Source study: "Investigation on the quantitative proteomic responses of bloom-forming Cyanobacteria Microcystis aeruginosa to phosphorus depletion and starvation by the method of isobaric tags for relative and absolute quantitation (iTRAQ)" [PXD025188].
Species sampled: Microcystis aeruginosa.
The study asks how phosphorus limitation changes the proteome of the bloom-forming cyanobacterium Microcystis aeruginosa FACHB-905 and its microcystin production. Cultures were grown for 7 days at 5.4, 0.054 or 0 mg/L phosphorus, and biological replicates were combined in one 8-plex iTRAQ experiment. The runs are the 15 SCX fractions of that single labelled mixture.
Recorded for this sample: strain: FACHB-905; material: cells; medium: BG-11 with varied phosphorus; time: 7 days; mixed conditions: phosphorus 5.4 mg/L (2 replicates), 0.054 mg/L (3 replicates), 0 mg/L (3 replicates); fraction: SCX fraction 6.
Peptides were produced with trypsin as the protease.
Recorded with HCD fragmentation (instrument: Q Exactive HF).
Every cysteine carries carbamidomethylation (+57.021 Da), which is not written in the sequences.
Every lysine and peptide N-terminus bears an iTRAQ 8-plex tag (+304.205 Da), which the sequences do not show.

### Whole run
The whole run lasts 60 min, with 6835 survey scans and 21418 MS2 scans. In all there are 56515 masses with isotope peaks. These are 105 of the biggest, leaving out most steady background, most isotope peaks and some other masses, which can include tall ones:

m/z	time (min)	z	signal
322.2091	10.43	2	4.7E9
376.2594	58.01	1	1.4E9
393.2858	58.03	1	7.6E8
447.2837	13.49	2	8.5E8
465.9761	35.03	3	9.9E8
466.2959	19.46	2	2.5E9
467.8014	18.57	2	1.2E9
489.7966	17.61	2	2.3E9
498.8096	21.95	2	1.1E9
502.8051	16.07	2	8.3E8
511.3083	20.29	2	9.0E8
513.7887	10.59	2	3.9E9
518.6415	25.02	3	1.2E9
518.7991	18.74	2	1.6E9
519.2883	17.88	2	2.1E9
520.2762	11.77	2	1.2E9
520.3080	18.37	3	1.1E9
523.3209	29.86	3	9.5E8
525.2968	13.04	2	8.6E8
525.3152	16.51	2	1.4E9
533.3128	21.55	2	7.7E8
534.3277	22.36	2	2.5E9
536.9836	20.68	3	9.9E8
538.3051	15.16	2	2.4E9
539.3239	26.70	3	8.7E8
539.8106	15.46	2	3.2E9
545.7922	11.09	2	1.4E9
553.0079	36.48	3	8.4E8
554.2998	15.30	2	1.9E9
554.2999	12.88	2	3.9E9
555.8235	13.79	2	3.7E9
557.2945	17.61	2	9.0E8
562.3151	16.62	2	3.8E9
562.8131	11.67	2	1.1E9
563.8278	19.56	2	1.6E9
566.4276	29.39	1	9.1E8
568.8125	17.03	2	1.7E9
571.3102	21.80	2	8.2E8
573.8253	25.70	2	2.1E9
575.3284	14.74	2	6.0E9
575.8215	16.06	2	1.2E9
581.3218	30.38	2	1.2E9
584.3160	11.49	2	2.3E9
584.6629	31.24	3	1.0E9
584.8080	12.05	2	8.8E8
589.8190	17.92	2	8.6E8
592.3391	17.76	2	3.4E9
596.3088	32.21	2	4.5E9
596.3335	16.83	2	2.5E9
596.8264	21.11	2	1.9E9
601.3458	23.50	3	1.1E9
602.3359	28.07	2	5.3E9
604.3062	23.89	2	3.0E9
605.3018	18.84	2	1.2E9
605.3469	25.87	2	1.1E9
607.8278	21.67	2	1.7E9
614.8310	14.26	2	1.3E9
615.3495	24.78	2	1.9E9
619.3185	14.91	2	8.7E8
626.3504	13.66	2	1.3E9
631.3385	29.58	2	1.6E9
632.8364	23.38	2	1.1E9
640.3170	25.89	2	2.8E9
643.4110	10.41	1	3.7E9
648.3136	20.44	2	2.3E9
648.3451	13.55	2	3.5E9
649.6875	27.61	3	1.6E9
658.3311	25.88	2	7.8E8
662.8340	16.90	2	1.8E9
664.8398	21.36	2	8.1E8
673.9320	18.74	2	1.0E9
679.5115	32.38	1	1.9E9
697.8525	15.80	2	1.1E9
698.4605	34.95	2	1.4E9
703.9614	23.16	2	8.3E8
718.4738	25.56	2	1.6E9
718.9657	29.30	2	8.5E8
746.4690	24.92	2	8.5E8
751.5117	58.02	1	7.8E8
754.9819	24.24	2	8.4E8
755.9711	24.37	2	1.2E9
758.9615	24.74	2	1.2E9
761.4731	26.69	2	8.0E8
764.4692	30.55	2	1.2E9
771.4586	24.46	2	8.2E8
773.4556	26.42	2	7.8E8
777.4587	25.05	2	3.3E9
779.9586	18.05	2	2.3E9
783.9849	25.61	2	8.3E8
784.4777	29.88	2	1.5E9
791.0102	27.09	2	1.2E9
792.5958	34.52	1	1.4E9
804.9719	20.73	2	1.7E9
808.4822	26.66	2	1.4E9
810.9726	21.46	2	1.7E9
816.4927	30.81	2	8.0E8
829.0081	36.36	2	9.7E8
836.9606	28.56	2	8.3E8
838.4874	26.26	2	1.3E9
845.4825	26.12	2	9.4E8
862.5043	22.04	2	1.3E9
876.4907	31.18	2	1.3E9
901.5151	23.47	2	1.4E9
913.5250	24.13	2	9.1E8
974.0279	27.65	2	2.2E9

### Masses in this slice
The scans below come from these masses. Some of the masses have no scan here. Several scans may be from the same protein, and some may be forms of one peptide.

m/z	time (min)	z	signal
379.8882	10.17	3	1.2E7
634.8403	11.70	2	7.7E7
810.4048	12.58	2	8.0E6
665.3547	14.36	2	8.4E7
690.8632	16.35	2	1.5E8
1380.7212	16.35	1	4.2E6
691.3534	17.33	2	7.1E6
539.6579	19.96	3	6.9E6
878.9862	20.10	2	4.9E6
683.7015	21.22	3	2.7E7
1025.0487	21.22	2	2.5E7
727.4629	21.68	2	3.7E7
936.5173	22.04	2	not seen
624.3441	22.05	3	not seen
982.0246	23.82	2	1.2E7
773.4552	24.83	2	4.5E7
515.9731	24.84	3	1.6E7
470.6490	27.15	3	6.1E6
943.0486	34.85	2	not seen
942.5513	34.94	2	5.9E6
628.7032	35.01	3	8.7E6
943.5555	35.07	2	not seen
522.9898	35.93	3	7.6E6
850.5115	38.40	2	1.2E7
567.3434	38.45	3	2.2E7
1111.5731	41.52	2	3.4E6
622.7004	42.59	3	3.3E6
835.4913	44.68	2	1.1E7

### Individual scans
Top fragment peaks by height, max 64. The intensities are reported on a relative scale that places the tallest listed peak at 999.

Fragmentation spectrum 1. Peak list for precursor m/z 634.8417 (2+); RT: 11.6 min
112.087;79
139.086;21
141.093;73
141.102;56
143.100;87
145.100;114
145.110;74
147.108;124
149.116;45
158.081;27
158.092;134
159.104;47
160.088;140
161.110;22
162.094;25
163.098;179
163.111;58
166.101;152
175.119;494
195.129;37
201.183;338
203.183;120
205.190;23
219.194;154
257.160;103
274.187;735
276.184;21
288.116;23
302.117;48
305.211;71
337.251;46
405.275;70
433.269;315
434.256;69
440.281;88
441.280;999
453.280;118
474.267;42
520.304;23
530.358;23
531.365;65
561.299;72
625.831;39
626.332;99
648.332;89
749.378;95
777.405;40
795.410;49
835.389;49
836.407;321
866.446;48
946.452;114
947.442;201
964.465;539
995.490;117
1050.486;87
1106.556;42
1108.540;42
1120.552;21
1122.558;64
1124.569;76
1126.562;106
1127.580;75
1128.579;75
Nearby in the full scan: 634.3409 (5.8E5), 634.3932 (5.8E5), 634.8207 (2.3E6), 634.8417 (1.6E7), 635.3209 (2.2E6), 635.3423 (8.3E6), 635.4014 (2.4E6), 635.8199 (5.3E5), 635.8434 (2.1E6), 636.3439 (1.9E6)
Fragment ions: y1 +R 175.12 | y2 +V 274.19 | y4 +AE 474.27 | y5 +S 561.30 | y6 +S 648.33 | y7 +T 749.38 | y8 +S 836.41 | b1 +Q 433.27 | b2 +S 520.30 | b5 +TSS 795.41 | b6 +A 866.45 | b7 +E 995.49 | y1-NH3 158.09 | y2-NH3 257.16 | b5-H2O 777.41 | a1 405.28 | prec-H2O(2+) 625.83 | prec-NH3(2+) 626.33 | internal SAE 288.12 | immonium R-NH3 112.09 | tag ion 305.21
Candidate peptides: {"QSTSSAEVR": 0.99}
Source protein: ornithine cyclodeaminase (MAE_40150, B0JQW8)

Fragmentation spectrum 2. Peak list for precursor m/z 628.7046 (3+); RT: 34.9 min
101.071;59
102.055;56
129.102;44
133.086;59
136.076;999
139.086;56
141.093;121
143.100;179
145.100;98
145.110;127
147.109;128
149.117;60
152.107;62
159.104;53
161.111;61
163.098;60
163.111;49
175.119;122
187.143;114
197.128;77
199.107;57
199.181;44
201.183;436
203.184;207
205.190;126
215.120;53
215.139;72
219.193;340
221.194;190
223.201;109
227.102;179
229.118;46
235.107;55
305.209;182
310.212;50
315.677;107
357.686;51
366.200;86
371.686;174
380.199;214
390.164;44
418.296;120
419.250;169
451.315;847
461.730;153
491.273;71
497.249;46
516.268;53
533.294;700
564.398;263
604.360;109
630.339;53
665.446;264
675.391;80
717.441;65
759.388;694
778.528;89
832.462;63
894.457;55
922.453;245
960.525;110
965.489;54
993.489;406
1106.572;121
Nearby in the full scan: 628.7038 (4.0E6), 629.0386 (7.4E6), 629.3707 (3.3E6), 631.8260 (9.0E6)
Fragment ions: y1 +K 451.32 | y2 +L 564.40 | y3 +T 665.45 | y4 +L 778.53 | b1 +N 419.25 | b2 +N 533.29 | b3 +P 630.34 | b4 +E 759.39 | b5 +Y 922.45 | b6 +A 993.49 | b7 +L 1106.57 | b2-NH3 516.27 | a5 894.46 | a6 965.49 | internal LT-CO 187.14 | internal LT-H2O 197.13 | internal PE-CO 199.11 | internal LT 215.14 | internal PE 227.10 | internal YA 235.11 | internal PEY 390.16 | immonium E 102.06 | immonium Y 136.08 | tag ion 305.21
Candidate peptides: {"NNPEYALLTLK": 0.99}
Source protein: Citramalate synthase (MAE_00040, B0JFN2)

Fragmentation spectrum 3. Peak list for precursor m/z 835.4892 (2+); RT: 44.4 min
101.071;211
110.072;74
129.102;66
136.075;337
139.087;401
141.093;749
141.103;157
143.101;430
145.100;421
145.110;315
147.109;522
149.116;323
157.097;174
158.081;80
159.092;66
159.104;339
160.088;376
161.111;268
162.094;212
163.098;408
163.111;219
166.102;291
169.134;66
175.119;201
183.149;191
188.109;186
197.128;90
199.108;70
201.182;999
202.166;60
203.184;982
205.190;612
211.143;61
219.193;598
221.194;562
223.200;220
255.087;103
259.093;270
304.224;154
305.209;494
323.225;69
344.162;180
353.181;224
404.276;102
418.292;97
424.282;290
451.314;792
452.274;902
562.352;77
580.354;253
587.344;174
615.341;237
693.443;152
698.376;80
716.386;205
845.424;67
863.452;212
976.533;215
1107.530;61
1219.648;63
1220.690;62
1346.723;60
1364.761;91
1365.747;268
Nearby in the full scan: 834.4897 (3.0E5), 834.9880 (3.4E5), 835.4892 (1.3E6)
Fragment ions: y1 +K 451.31 | y2 +E 580.35 | y3 +L 693.44 | b1 +F 452.27 | b2 +Y 615.34 | b3 +T 716.39 | b4 +F 863.45 | b5 +L 976.53 | y2-H2O 562.35 | b3-H2O 698.38 | a1 424.28 | a2 587.34 | immonium Y 136.08 | tag ion 305.21
Candidate peptides: {"FYTFLLEK picked at isotope +1": 0.99}
Source protein: Site-specific recombinase like (MAE_58370, B0JIV1)

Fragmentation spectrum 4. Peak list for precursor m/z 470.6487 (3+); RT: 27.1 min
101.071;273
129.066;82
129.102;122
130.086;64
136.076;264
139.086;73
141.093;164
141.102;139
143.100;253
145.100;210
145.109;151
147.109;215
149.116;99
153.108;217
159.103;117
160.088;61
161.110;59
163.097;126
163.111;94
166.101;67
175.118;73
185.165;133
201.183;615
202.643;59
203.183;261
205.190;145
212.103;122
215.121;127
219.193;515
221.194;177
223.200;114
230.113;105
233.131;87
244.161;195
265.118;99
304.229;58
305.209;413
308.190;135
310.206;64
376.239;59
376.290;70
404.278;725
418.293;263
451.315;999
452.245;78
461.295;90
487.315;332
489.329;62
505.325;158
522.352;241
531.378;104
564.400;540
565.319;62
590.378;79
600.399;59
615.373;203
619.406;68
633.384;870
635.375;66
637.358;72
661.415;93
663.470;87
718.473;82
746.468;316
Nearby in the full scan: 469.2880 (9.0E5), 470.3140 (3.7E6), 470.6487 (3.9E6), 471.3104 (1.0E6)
Fragment ions: y1 +K 451.32 | y2 +L 564.40 | y3 +V 663.47 | b1 +V 404.28 | b2 +T 505.33 | b3 +Q 633.38 | b4 +L 746.47 | b2-H2O 487.32 | b3-H2O 615.37 | a1 376.29 | a4 718.47 | immonium Q 101.07 | tag ion 305.21
Candidate peptides: {"VTQLVLK picked at isotope +1": 0.99}
Source protein: Anthranilate synthase component 1 (trpE, B0JGZ9)

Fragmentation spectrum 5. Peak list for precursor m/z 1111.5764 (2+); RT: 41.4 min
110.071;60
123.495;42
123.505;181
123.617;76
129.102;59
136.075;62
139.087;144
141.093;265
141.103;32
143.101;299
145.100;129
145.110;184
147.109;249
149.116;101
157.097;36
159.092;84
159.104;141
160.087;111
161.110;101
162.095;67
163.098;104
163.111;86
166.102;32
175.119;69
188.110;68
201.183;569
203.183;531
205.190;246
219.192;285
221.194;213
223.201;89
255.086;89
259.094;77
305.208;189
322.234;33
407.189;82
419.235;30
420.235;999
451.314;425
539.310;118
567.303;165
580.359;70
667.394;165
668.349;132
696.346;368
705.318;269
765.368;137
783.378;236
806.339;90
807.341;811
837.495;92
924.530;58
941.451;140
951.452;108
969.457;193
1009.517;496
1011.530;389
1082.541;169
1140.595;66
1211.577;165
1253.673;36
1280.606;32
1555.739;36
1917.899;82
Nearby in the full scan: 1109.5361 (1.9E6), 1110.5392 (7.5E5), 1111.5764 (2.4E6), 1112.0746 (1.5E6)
Fragment ions: y1 +K 451.31 | y2 +E 580.36 | y3 +S 667.39 | y5 +GL 837.50 | y6 +S 924.53 | y8 +ES 1140.60 | y9 +L 1253.67 | b1 +D 420.24 | b2 +F 567.30 | b3 +E 696.35 | b4 +S 783.38 | b5 +W 969.46 | b6 +L 1082.54 | b7 +E 1211.58 | b11 1555.74 | b4-H2O 765.37 | b5-H2O 951.45 | b8-H2O 1280.61 | a2 539.31 | a3 668.35 | immonium W 159.09 | tag ion 305.21
Candidate peptides: {"DFESWLESSGLSEK": 0.99}
Source protein: Site-specific recombinase like (MAE_58370, B0JIV1)

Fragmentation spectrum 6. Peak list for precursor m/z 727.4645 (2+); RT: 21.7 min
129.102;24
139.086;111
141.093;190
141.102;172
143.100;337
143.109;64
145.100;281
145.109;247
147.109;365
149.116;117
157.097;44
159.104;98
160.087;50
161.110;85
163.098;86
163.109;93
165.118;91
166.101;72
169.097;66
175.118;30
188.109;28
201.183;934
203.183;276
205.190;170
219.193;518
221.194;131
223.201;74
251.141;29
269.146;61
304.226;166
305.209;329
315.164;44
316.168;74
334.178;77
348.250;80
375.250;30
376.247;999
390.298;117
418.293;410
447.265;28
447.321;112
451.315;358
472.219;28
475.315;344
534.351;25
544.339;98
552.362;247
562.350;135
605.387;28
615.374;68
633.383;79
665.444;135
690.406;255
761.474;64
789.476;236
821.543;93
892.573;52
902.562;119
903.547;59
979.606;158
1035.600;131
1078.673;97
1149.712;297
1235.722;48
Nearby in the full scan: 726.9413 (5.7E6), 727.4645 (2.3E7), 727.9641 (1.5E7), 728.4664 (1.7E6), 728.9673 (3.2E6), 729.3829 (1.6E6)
Fragment ions: y1 +K 451.32 | y2 +T 552.36 | y3 +L 665.44 | y5 +GV 821.54 | y6 +A 892.57 | y7 +S 979.61 | y8 +V 1078.67 | b1 +A 376.25 | b2 +V 475.32 | b3 +S 562.35 | b4 +A 633.38 | b5 +G 690.41 | b6 +V 789.48 | b7 +L 902.56 | b3-H2O 544.34 | b4-H2O 615.37 | a1 348.25 | a2 447.32 | a3 534.35 | a4 605.39 | a6 761.47 | internal VSAG 315.16 | tag ion 305.21
Candidate peptides: {"AVSAGVLTK": 0.99}
Source protein: ornithine cyclodeaminase (MAE_40150, B0JQW8)

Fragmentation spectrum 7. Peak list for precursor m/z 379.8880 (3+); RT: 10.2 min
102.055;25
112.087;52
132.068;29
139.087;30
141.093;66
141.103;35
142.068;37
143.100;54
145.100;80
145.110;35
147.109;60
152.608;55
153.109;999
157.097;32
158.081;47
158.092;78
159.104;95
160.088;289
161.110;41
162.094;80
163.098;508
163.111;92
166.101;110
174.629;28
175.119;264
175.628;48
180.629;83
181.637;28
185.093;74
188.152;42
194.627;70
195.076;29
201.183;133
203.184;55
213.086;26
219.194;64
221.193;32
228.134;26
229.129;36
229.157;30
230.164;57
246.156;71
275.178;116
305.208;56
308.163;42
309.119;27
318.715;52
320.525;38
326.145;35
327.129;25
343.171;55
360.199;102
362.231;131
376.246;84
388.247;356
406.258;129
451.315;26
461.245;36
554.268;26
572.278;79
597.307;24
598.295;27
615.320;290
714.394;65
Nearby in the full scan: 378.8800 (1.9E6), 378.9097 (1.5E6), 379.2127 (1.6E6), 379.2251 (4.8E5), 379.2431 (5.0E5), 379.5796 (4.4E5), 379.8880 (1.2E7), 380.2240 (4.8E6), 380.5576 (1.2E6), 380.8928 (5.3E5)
Fragment ions: y1 +R 175.12 | y2 +A 246.16 | y3 +N 360.20 | y4 +T 461.25 | b1 +T 406.26 | y1-NH3 158.09 | y2-NH3 229.13 | y3-NH3 343.17 | y6-H2O 615.32 | y6-H2O(2+) 308.16 | y7-H2O 714.39 | immonium R-NH3 112.09
Candidate peptides: {"TVATTNAR": 0.98}
Source protein: DUF3386 domain-containing protein (MAE_15540, B0JV42)

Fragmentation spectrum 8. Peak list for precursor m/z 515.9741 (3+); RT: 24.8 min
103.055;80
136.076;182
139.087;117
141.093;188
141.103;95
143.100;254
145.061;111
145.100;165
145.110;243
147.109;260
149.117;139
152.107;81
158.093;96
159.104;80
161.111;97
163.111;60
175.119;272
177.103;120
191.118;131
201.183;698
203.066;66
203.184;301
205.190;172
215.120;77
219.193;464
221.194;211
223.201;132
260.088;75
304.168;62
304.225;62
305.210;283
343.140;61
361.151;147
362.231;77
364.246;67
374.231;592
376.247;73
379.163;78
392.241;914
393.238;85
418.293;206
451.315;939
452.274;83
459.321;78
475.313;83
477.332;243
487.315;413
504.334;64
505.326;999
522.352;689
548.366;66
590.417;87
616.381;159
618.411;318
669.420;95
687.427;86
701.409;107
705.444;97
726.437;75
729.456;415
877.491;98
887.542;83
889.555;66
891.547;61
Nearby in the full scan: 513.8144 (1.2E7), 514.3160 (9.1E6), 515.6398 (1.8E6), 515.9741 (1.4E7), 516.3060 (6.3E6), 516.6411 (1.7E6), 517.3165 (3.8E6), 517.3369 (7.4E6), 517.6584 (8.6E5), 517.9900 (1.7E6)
Fragment ions: y1 +K 451.32 | y2 +A 522.35 | y3 +F 669.42 | y4 +G 726.44 | b1 +S 392.24 | b2 +I 505.33 | b3 +I 618.41 | b4 +S 705.44 | b6 +N[+0.9840]G 877.49 | b2-H2O 487.32 | b4-H2O 687.43 | a1 364.25 | a2 477.33 | a3 590.42 | internal SN[+0.9840]G 260.09 | tag ion 305.21
Candidate peptides: {"SIISN[+0.9840]GFAK": 0.98}
Source protein: Aminotransferase (aspC, B0JMS6)

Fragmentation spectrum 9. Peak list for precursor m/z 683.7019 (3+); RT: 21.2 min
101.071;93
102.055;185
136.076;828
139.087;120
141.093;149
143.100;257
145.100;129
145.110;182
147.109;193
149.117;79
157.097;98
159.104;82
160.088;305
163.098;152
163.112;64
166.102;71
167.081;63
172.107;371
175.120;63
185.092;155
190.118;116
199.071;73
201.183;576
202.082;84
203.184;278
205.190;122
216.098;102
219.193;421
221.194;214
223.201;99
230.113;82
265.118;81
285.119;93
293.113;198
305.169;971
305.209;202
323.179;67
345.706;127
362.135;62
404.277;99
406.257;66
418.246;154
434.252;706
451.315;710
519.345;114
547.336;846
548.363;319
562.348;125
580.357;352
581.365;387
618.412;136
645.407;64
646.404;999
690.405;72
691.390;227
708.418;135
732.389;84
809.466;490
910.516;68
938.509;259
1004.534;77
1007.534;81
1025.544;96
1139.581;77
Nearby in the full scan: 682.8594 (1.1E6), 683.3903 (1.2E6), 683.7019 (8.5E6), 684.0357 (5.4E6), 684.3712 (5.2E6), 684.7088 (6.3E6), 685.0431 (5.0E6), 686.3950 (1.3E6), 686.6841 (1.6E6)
Fragment ions: y1 +K 451.32 | y2 +E 580.36 | y3 +Q 708.42 | y5 +TT 910.52 | b1 +E 434.25 | b2 +L 547.34 | b3 +V 646.40 | b4 +Y 809.47 | b5 +E 938.51 | b6 +S 1025.54 | b7 +N 1139.58 | y2-H2O 562.35 | y3-H2O 690.41 | y3-NH3 691.39 | y3-H2O(2+) 345.71 | b6-H2O 1007.53 | a1 406.26 | a2 519.35 | a3 618.41 | internal SN 202.08 | internal NT 216.10 | internal TQ 230.11 | internal YE-CO 265.12 | internal YE 293.11 | immonium Q 101.07 | immonium E 102.06 | immonium Y 136.08 | tag ion 305.21
Candidate peptides: {"ELVYESNTTQEK": 0.99}
Source protein: Anthranilate synthase component 1 (trpE, B0JGZ9)

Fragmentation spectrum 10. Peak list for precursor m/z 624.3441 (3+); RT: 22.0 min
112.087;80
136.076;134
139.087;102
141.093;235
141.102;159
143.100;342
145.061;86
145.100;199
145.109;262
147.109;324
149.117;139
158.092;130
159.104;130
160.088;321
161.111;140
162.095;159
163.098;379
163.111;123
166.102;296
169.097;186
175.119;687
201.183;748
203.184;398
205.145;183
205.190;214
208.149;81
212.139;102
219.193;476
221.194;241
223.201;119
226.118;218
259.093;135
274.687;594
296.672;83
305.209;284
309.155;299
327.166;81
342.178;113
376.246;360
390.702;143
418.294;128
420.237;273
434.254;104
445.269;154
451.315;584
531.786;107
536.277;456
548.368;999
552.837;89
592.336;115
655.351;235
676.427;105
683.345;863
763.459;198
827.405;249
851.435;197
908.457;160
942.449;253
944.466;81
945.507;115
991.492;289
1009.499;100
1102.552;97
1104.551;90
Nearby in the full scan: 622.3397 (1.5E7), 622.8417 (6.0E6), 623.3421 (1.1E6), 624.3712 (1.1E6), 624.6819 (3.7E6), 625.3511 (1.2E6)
Fragment ions: y1 +K 451.32 | y2 +P 548.37 | y2(2+) 274.69 | y4 +GA 676.43 | y5 +S 763.46 | b1 +A 376.25 | b2 +C 536.28 | b3 +F 683.35 | b5 +PA 851.44 | b6 +G 908.46 | b7 +T 1009.50 | b7-H2O 991.49 | a3 655.35 | internal PAG 226.12 | internal PAGT 327.17 | tag ion 305.21
Candidate peptides: {"ACFPAGTVSGAPK": 0.99}
Source protein: Anthranilate synthase component 1 (trpE, B0JGZ9)

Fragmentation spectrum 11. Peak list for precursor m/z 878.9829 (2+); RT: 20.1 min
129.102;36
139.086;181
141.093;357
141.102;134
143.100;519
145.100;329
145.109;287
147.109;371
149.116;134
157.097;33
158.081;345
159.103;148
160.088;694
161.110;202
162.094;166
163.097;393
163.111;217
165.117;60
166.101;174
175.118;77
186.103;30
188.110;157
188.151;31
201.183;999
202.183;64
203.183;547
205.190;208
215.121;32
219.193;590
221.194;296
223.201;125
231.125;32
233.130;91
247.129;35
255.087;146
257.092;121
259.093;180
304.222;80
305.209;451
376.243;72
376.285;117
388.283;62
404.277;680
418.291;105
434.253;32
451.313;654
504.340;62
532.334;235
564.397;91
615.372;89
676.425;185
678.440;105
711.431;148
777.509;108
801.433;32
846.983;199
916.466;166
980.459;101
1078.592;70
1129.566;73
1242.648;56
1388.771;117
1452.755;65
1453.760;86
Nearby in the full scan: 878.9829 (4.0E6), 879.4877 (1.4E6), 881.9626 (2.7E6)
Fragment ions: y1 +K 451.31 | y2 +L 564.40 | y3 +N 678.44 | y4 +V 777.51 | y7 +GED 1078.59 | b1 +V 404.28 | b2 +Q 532.33 | b6 980.46 | b3-CH4SO 615.37 | b5-CH4SO 801.43 | b8-CH4SO 1129.57 | b9-CH4SO 1242.65 | a1 376.29 | a2 504.34 | prec-CH4SO(2+) 846.98 | tag ion 305.21
Candidate peptides: {"VQM[+15.9949]GEDVNLK": 0.85}
Source protein: ATP-dependent zinc metalloprotease FtsH (ftsH, B0JLZ6)

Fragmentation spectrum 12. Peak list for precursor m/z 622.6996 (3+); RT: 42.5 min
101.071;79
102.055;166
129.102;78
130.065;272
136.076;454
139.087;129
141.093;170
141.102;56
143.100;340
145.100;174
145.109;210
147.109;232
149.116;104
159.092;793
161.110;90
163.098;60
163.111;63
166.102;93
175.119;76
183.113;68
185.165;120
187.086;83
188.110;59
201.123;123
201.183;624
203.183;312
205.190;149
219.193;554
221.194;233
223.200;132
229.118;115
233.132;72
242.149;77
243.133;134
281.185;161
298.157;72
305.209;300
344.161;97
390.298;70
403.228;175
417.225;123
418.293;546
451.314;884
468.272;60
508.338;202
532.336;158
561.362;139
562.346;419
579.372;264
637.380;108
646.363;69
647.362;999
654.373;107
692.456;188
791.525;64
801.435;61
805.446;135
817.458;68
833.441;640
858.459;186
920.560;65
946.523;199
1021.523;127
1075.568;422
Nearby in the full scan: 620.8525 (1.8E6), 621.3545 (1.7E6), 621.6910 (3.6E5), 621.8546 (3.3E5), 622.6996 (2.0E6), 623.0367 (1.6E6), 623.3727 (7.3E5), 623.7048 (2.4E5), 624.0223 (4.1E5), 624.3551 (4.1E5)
Fragment ions: y1 +K 451.31 | y2 +Q 579.37 | y3 +L 692.46 | y5 +N[+0.9840]I 920.56 | b5 833.44 | b5(2+) 417.23 | b6 +L 946.52 | y2-H2O 561.36 | y2-NH3 562.35 | a5 805.45 | immonium Q 101.07 | tag ion 305.21
Candidate peptides: {"DRN[+0.9840]AALN[+0.9840]ILQK": 0.90}
Source protein: Transposase (MAE_42420, B0JSA6)

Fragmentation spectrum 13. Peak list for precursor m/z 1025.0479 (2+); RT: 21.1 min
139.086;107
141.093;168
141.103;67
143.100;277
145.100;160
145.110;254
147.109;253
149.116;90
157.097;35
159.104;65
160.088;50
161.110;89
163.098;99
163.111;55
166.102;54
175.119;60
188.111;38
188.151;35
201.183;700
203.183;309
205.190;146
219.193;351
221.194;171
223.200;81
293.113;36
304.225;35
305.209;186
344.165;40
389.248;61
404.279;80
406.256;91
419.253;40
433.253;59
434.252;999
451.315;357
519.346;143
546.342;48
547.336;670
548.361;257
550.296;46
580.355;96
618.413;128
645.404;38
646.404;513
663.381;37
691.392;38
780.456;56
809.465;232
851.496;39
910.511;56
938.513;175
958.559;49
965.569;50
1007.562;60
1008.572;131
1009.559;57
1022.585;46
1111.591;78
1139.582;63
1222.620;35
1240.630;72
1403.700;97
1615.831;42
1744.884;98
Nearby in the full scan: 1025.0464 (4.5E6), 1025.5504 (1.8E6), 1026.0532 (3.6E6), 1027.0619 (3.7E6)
Same neutral mass as scan 9, in a different charge state and at about the same time. Shared peaks include scan 9's b2, b3, b4, b5, b7, y1, y2 and y5.
Fragment ions: y1 +K 451.32 | y2 +E 580.36 | y5 +TTQ 910.51 | y7 +SN 1111.59 | y9 +YE 1403.70 | y11 +LV 1615.83 | b1 +E 434.25 | b2 +L 547.34 | b3 +V 646.40 | b4 +Y 809.47 | b5 +E 938.51 | b7 +SN 1139.58 | b8 +T 1240.63 | y3-NH3 691.39 | b8-H2O 1222.62 | a1 406.26 | a2 519.35 | a3 618.41 | internal YE 293.11 | tag ion 305.21
Candidate peptides: {"ELVYESNTTQEK": 0.99}
Source protein: Anthranilate synthase component 1 (trpE, B0JGZ9)

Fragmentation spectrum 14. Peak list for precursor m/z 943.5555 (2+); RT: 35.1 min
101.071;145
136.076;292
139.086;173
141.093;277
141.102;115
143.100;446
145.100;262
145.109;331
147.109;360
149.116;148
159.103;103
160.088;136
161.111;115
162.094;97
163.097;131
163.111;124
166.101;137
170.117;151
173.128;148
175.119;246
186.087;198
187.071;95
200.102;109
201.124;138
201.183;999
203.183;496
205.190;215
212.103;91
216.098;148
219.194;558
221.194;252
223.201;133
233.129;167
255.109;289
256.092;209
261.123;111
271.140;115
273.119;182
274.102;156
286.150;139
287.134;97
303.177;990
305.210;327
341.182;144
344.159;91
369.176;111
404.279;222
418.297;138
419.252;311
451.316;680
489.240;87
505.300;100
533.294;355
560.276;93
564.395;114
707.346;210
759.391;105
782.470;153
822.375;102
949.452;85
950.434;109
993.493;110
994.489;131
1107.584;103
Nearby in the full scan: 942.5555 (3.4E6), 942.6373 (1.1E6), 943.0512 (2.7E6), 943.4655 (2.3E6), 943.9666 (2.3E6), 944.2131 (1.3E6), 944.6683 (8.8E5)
Fragment ions: y1 +K 451.32 | y2 +L 564.40 | b1 +N 419.25 | b2 +N 533.29 | b4 +PE 759.39 | b6 +YA 993.49 | a2 505.30 | immonium Y 136.08 | tag ion 305.21 | b6 isotope 994.49
Candidate peptides: {"NNPEYALLTLK picked at isotope +2": 0.99}
Source protein: Citramalate synthase (MAE_00040, B0JFN2)

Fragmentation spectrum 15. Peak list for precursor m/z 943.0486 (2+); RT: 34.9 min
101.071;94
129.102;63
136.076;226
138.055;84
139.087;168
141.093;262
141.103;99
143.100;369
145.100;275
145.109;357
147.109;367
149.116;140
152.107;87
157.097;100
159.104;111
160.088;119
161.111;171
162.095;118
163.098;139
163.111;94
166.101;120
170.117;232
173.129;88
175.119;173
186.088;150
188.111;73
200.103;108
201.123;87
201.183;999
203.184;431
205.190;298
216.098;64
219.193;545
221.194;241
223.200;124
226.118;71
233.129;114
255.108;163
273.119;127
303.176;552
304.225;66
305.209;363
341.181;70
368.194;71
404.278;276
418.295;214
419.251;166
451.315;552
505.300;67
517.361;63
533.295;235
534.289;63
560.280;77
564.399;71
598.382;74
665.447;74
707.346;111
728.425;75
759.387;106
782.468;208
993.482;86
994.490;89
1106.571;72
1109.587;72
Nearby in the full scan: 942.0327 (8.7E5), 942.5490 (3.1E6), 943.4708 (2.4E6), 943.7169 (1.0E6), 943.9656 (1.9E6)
Fragment ions: y1 +K 451.32 | y2 +L 564.40 | y3 +T 665.45 | b1 +N 419.25 | b2 +N 533.30 | b4 +PE 759.39 | b6 +YA 993.48 | b7 +L 1106.57 | a2 505.30 | immonium Y 136.08 | tag ion 305.21 | b6 isotope 994.49
Candidate peptides: {"NNPEYALLTLK picked at isotope +1": 0.90}
Source protein: Citramalate synthase (MAE_00040, B0JFN2)

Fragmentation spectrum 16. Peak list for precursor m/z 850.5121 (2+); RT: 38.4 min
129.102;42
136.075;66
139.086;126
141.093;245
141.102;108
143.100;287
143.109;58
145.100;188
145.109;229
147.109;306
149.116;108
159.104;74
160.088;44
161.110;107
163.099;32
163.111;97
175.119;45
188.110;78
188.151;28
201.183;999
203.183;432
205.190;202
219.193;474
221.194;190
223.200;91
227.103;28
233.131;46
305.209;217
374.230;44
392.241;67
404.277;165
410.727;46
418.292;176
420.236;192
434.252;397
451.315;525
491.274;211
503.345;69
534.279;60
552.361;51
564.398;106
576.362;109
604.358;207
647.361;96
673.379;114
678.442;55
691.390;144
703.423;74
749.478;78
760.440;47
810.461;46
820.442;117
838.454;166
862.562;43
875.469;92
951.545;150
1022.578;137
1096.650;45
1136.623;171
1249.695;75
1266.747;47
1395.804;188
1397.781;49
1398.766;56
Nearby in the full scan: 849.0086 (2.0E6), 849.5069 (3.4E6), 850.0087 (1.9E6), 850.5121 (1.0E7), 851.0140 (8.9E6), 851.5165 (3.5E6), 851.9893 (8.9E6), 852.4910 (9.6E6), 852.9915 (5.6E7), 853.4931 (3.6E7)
Fragment ions: y1 +K 451.32 | y2 +I 564.40 | y3 +N 678.44 | y4 +A 749.48 | y5 +L 862.56 | y7 +SF 1096.65 | b1 +E 434.25 | b2 +G 491.27 | b3 +L 604.36 | b4 +S 691.39 | b5 +F 838.45 | b6 +L 951.55 | b7 +A 1022.58 | b8 +N 1136.62 | b9 +I 1249.70 | b4-H2O 673.38 | b5-H2O 820.44 | a3 576.36 | a5 810.46 | tag ion 305.21
Candidate peptides: {"EGLSFLANIK": 0.99}
Source protein: Uncharacterized protein (MAE_28975, B3DF96)

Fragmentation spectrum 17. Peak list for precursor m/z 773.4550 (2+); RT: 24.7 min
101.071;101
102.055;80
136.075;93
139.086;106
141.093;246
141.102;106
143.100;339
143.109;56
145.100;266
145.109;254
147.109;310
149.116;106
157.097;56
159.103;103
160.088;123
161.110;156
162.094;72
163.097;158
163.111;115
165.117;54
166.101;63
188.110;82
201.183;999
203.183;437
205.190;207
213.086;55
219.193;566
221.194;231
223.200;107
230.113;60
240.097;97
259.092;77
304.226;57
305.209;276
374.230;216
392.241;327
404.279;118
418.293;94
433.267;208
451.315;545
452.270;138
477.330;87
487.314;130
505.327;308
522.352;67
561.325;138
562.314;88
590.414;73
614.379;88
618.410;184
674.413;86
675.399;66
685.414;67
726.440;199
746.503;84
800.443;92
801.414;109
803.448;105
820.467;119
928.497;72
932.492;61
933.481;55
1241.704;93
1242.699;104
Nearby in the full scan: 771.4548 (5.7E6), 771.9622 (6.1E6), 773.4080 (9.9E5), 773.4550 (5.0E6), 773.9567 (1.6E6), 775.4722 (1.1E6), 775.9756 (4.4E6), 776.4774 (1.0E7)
Same neutral mass as scan 8, at another charge and at about the same time. The peaks in common include that scan's b1, b2, b3, y1, y2 and y4.
Fragment ions: y1 +K 451.32 | y2 +A 522.35 | y4 +GF 726.44 | y6 +SN[+0.9840] 928.50 | b1 +S 392.24 | b2 +I 505.33 | b3 +I 618.41 | b5 +SN[+0.9840] 820.47 | b2-H2O 487.31 | b5-NH3 803.45 | a2 477.33 | a3 590.41 | tag ion 305.21
Candidate peptides: {"SIISN[+0.9840]GFAK": 0.98}
Source protein: Aminotransferase (aspC, B0JMS6)

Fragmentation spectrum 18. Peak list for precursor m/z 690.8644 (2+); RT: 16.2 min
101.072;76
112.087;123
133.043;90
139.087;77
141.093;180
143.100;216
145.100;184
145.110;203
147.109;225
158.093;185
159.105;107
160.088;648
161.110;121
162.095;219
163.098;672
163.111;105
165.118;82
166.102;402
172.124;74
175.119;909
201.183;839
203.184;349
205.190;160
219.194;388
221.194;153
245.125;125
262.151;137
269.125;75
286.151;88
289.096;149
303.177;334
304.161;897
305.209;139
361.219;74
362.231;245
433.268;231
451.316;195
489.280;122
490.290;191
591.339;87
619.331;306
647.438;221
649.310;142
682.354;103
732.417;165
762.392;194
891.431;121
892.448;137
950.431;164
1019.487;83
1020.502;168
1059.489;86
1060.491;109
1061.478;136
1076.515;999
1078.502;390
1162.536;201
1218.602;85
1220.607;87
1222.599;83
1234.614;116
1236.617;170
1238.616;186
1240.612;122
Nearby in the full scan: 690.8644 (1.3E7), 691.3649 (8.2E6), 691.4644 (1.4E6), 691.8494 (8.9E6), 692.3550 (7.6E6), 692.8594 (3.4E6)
Fragment ions: y1 +R 175.12 | y2 +S 262.15 | y3 +V 361.22 | y4 +Q 489.28 | y5 +C 649.31 | y6 +I 762.39 | y7 +E 891.43 | y8 +Q 1019.49 | b1 +G 362.23 | b2 +Q 490.29 | b3 +E 619.33 | b4 +I 732.42 | b5 +C 892.45 | b6 +Q 1020.50 | y1-NH3 158.09 | y2-NH3 245.13 | a3 591.34 | prec-NH3(2+) 682.35 | immonium Q 101.07 | immonium R-NH3 112.09 | immonium C(cam) 133.04 | tag ion 305.21
Candidate peptides: {"GQEICQVSR": 0.99}
Source protein: DUF3386 domain-containing protein (MAE_15540, B0JV42)

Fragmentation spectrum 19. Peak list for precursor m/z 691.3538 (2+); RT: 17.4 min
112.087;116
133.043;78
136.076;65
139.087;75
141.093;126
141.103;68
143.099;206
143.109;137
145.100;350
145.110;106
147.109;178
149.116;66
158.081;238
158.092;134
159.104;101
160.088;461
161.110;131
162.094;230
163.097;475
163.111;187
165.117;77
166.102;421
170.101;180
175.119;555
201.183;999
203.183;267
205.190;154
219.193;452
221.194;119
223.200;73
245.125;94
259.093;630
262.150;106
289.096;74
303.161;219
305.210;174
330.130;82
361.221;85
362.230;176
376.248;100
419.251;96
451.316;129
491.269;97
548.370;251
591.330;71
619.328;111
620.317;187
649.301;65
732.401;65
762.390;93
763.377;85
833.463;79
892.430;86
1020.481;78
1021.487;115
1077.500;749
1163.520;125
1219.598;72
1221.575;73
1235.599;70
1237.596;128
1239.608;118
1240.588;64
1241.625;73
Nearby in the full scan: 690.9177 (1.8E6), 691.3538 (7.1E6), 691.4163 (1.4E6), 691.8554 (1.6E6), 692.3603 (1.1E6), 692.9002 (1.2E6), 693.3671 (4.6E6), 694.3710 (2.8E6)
Against scan 18, the neutral mass is about 0.98 Da heavier. The peaks in common include that scan's b1, y1, y2, y3, y5 and y6. Shifted by that mass: scan 18's b2 to 491.27, b3 to 620.32, b6 to 1021.49, y8 to 1020.48.
Fragment ions: y1 +R 175.12 | y2 +S 262.15 | y3 +V 361.22 | y5 +CQ 649.30 | y6 +I 762.39 | y8 +Q[+0.9840]E 1020.48 | b1 +G 362.23 | b2 +Q[+0.9840] 491.27 | b3 +E 620.32 | b6 +ICQ 1021.49 | y1-NH3 158.09 | y2-NH3 245.13 | immonium R-NH3 112.09 | immonium C(cam) 133.04 | tag ion 305.21
Candidate peptides: {"GQ[+0.9840]EICQVSR": 0.98}
Source protein: DUF3386 domain-containing protein (MAE_15540, B0JV42)

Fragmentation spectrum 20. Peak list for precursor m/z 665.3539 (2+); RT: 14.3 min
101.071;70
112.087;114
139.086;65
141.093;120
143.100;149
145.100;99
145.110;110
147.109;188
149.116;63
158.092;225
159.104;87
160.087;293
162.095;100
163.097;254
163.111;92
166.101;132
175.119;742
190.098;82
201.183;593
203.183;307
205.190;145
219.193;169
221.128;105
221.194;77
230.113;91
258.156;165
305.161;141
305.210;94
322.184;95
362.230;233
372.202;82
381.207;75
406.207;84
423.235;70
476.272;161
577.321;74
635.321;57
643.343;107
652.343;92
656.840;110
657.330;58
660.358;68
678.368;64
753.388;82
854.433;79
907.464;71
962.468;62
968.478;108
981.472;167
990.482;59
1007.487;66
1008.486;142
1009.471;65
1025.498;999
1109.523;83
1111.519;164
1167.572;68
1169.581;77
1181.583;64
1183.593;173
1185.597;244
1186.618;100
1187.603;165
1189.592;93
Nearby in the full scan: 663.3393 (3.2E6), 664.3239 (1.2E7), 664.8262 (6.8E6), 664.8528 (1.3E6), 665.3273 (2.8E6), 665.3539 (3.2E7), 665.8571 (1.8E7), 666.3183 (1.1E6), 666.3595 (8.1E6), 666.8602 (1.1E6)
Fragment ions: y1 +R 175.12 | y2 +F 322.18 | y3 +T 423.24 | y5 +TQ 652.34 | y6 +T 753.39 | y7 +T 854.43 | y8 +N 968.48 | b1 +G 362.23 | b2 +N 476.27 | b3 +T 577.32 | b4 +T 678.37 | b6 +TQ 907.46 | y1-NH3 158.09 | y2-NH3 305.16 | y3-NH3 406.21 | y5-NH3 635.32 | b4-H2O 660.36 | prec-NH3(2+) 656.84 | immonium Q 101.07 | immonium R-NH3 112.09 | tag ion 305.21
Candidate peptides: {"GNTTTQTFR": 0.99}
Source protein: Anthranilate synthase component 1 (trpE, B0JGZ9)

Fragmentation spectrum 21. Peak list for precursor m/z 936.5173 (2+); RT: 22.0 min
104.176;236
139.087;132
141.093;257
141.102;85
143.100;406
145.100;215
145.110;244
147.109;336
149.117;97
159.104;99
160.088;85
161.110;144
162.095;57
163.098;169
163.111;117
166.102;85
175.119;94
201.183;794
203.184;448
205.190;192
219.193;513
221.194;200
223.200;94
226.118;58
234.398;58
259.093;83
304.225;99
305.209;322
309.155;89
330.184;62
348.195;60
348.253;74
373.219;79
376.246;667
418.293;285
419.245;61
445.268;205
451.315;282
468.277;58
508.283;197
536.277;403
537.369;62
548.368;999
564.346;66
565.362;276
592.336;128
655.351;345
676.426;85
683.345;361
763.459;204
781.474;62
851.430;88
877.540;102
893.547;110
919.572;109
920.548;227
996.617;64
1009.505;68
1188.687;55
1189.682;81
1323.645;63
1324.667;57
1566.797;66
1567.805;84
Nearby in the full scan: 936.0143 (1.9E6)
Fragment ions: y1 +K 451.32 | y2 +P 548.37 | y4 +GA 676.43 | y5 +S 763.46 | y10 1188.69 | b1 +A 376.25 | b2 +C 536.28 | b3 +F 683.35 | b5 +PA 851.43 | b7 +GT 1009.51 | b11 1323.65 | a1 348.25 | a2 508.28 | a3 655.35 | internal PAG 226.12 | tag ion 305.21 | y10 isotope 1189.68
Candidate peptides: {"ACFPAGTVSGAPK picked at isotope +1": 0.99}
Source protein: Anthranilate synthase component 1 (trpE, B0JGZ9)

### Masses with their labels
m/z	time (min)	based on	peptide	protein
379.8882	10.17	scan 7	TVATTNAR	DUF3386 domain-containing protein (B0JV42)
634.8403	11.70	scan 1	QSTSSAEVR	ornithine cyclodeaminase (B0JQW8)
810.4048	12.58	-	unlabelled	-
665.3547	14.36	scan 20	GNTTTQTFR	trpE
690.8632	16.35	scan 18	GQEICQVSR	DUF3386 domain-containing protein (B0JV42)
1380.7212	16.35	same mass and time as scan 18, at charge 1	GQEICQVSR	DUF3386 domain-containing protein (B0JV42)
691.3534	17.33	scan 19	GQ[+0.9840]EICQVSR	DUF3386 domain-containing protein (B0JV42)
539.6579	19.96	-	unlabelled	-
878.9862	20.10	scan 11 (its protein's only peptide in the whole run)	VQM[+15.9949]GEDVNLK	ftsH (rests on one peptide)
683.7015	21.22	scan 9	ELVYESNTTQEK	trpE
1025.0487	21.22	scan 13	ELVYESNTTQEK	trpE
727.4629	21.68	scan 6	AVSAGVLTK	ornithine cyclodeaminase (B0JQW8)
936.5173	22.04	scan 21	ACFPAGTVSGAPK picked at isotope +1	trpE
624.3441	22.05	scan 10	ACFPAGTVSGAPK	trpE
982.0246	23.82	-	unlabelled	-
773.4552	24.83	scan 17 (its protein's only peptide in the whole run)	SIISN[+0.9840]GFAK	aspC (rests on one peptide)
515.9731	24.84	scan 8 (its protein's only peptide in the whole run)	SIISN[+0.9840]GFAK	aspC (rests on one peptide)
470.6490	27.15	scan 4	VTQLVLK picked at isotope +1	trpE
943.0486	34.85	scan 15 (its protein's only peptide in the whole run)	NNPEYALLTLK picked at isotope +1	Citramalate synthase (B0JFN2) (rests on one peptide)
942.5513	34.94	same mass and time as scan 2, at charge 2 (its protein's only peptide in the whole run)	NNPEYALLTLK	Citramalate synthase (B0JFN2) (rests on one peptide)
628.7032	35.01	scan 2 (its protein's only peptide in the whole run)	NNPEYALLTLK	Citramalate synthase (B0JFN2) (rests on one peptide)
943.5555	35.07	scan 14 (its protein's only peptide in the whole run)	NNPEYALLTLK picked at isotope +2	Citramalate synthase (B0JFN2) (rests on one peptide)
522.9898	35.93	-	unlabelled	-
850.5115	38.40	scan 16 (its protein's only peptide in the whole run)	EGLSFLANIK	Uncharacterized protein (B3DF96) (rests on one peptide)
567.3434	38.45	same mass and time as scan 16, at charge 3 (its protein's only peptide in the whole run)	EGLSFLANIK	Uncharacterized protein (B3DF96) (rests on one peptide)
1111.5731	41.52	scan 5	DFESWLESSGLSEK	Site-specific recombinase like (B0JIV1)
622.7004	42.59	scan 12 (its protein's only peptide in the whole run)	DRN[+0.9840]AALN[+0.9840]ILQK	Transposase (B0JSA6) (rests on one peptide)
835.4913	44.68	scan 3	FYTFLLEK picked at isotope +1	Site-specific recombinase like (B0JIV1)

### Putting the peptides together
- Scans 1 and 6: 2 peptides of ornithine cyclodeaminase (MAE_40150, B0JQW8). These scans cover residues 326-334 and 574-582 of its 703 residues.
- Scans 3 and 5: 2 peptides of Site-specific recombinase like (MAE_58370, B0JIV1). These scans cover residues 24-37 and 99-106 of its 147 residues.
- Scans 4, 9, 10, 13, 20 and 21: 4 peptides of Anthranilate synthase component 1 (trpE, B0JGZ9). These scans cover residues 76-84, 194-200, 222-233 and 406-418 of its 506 residues.
- Scans 7, 18 and 19: 2 peptides of DUF3386 domain-containing protein (MAE_15540, B0JV42). These scans cover residues 2-9 and 121-129 of its 215 residues.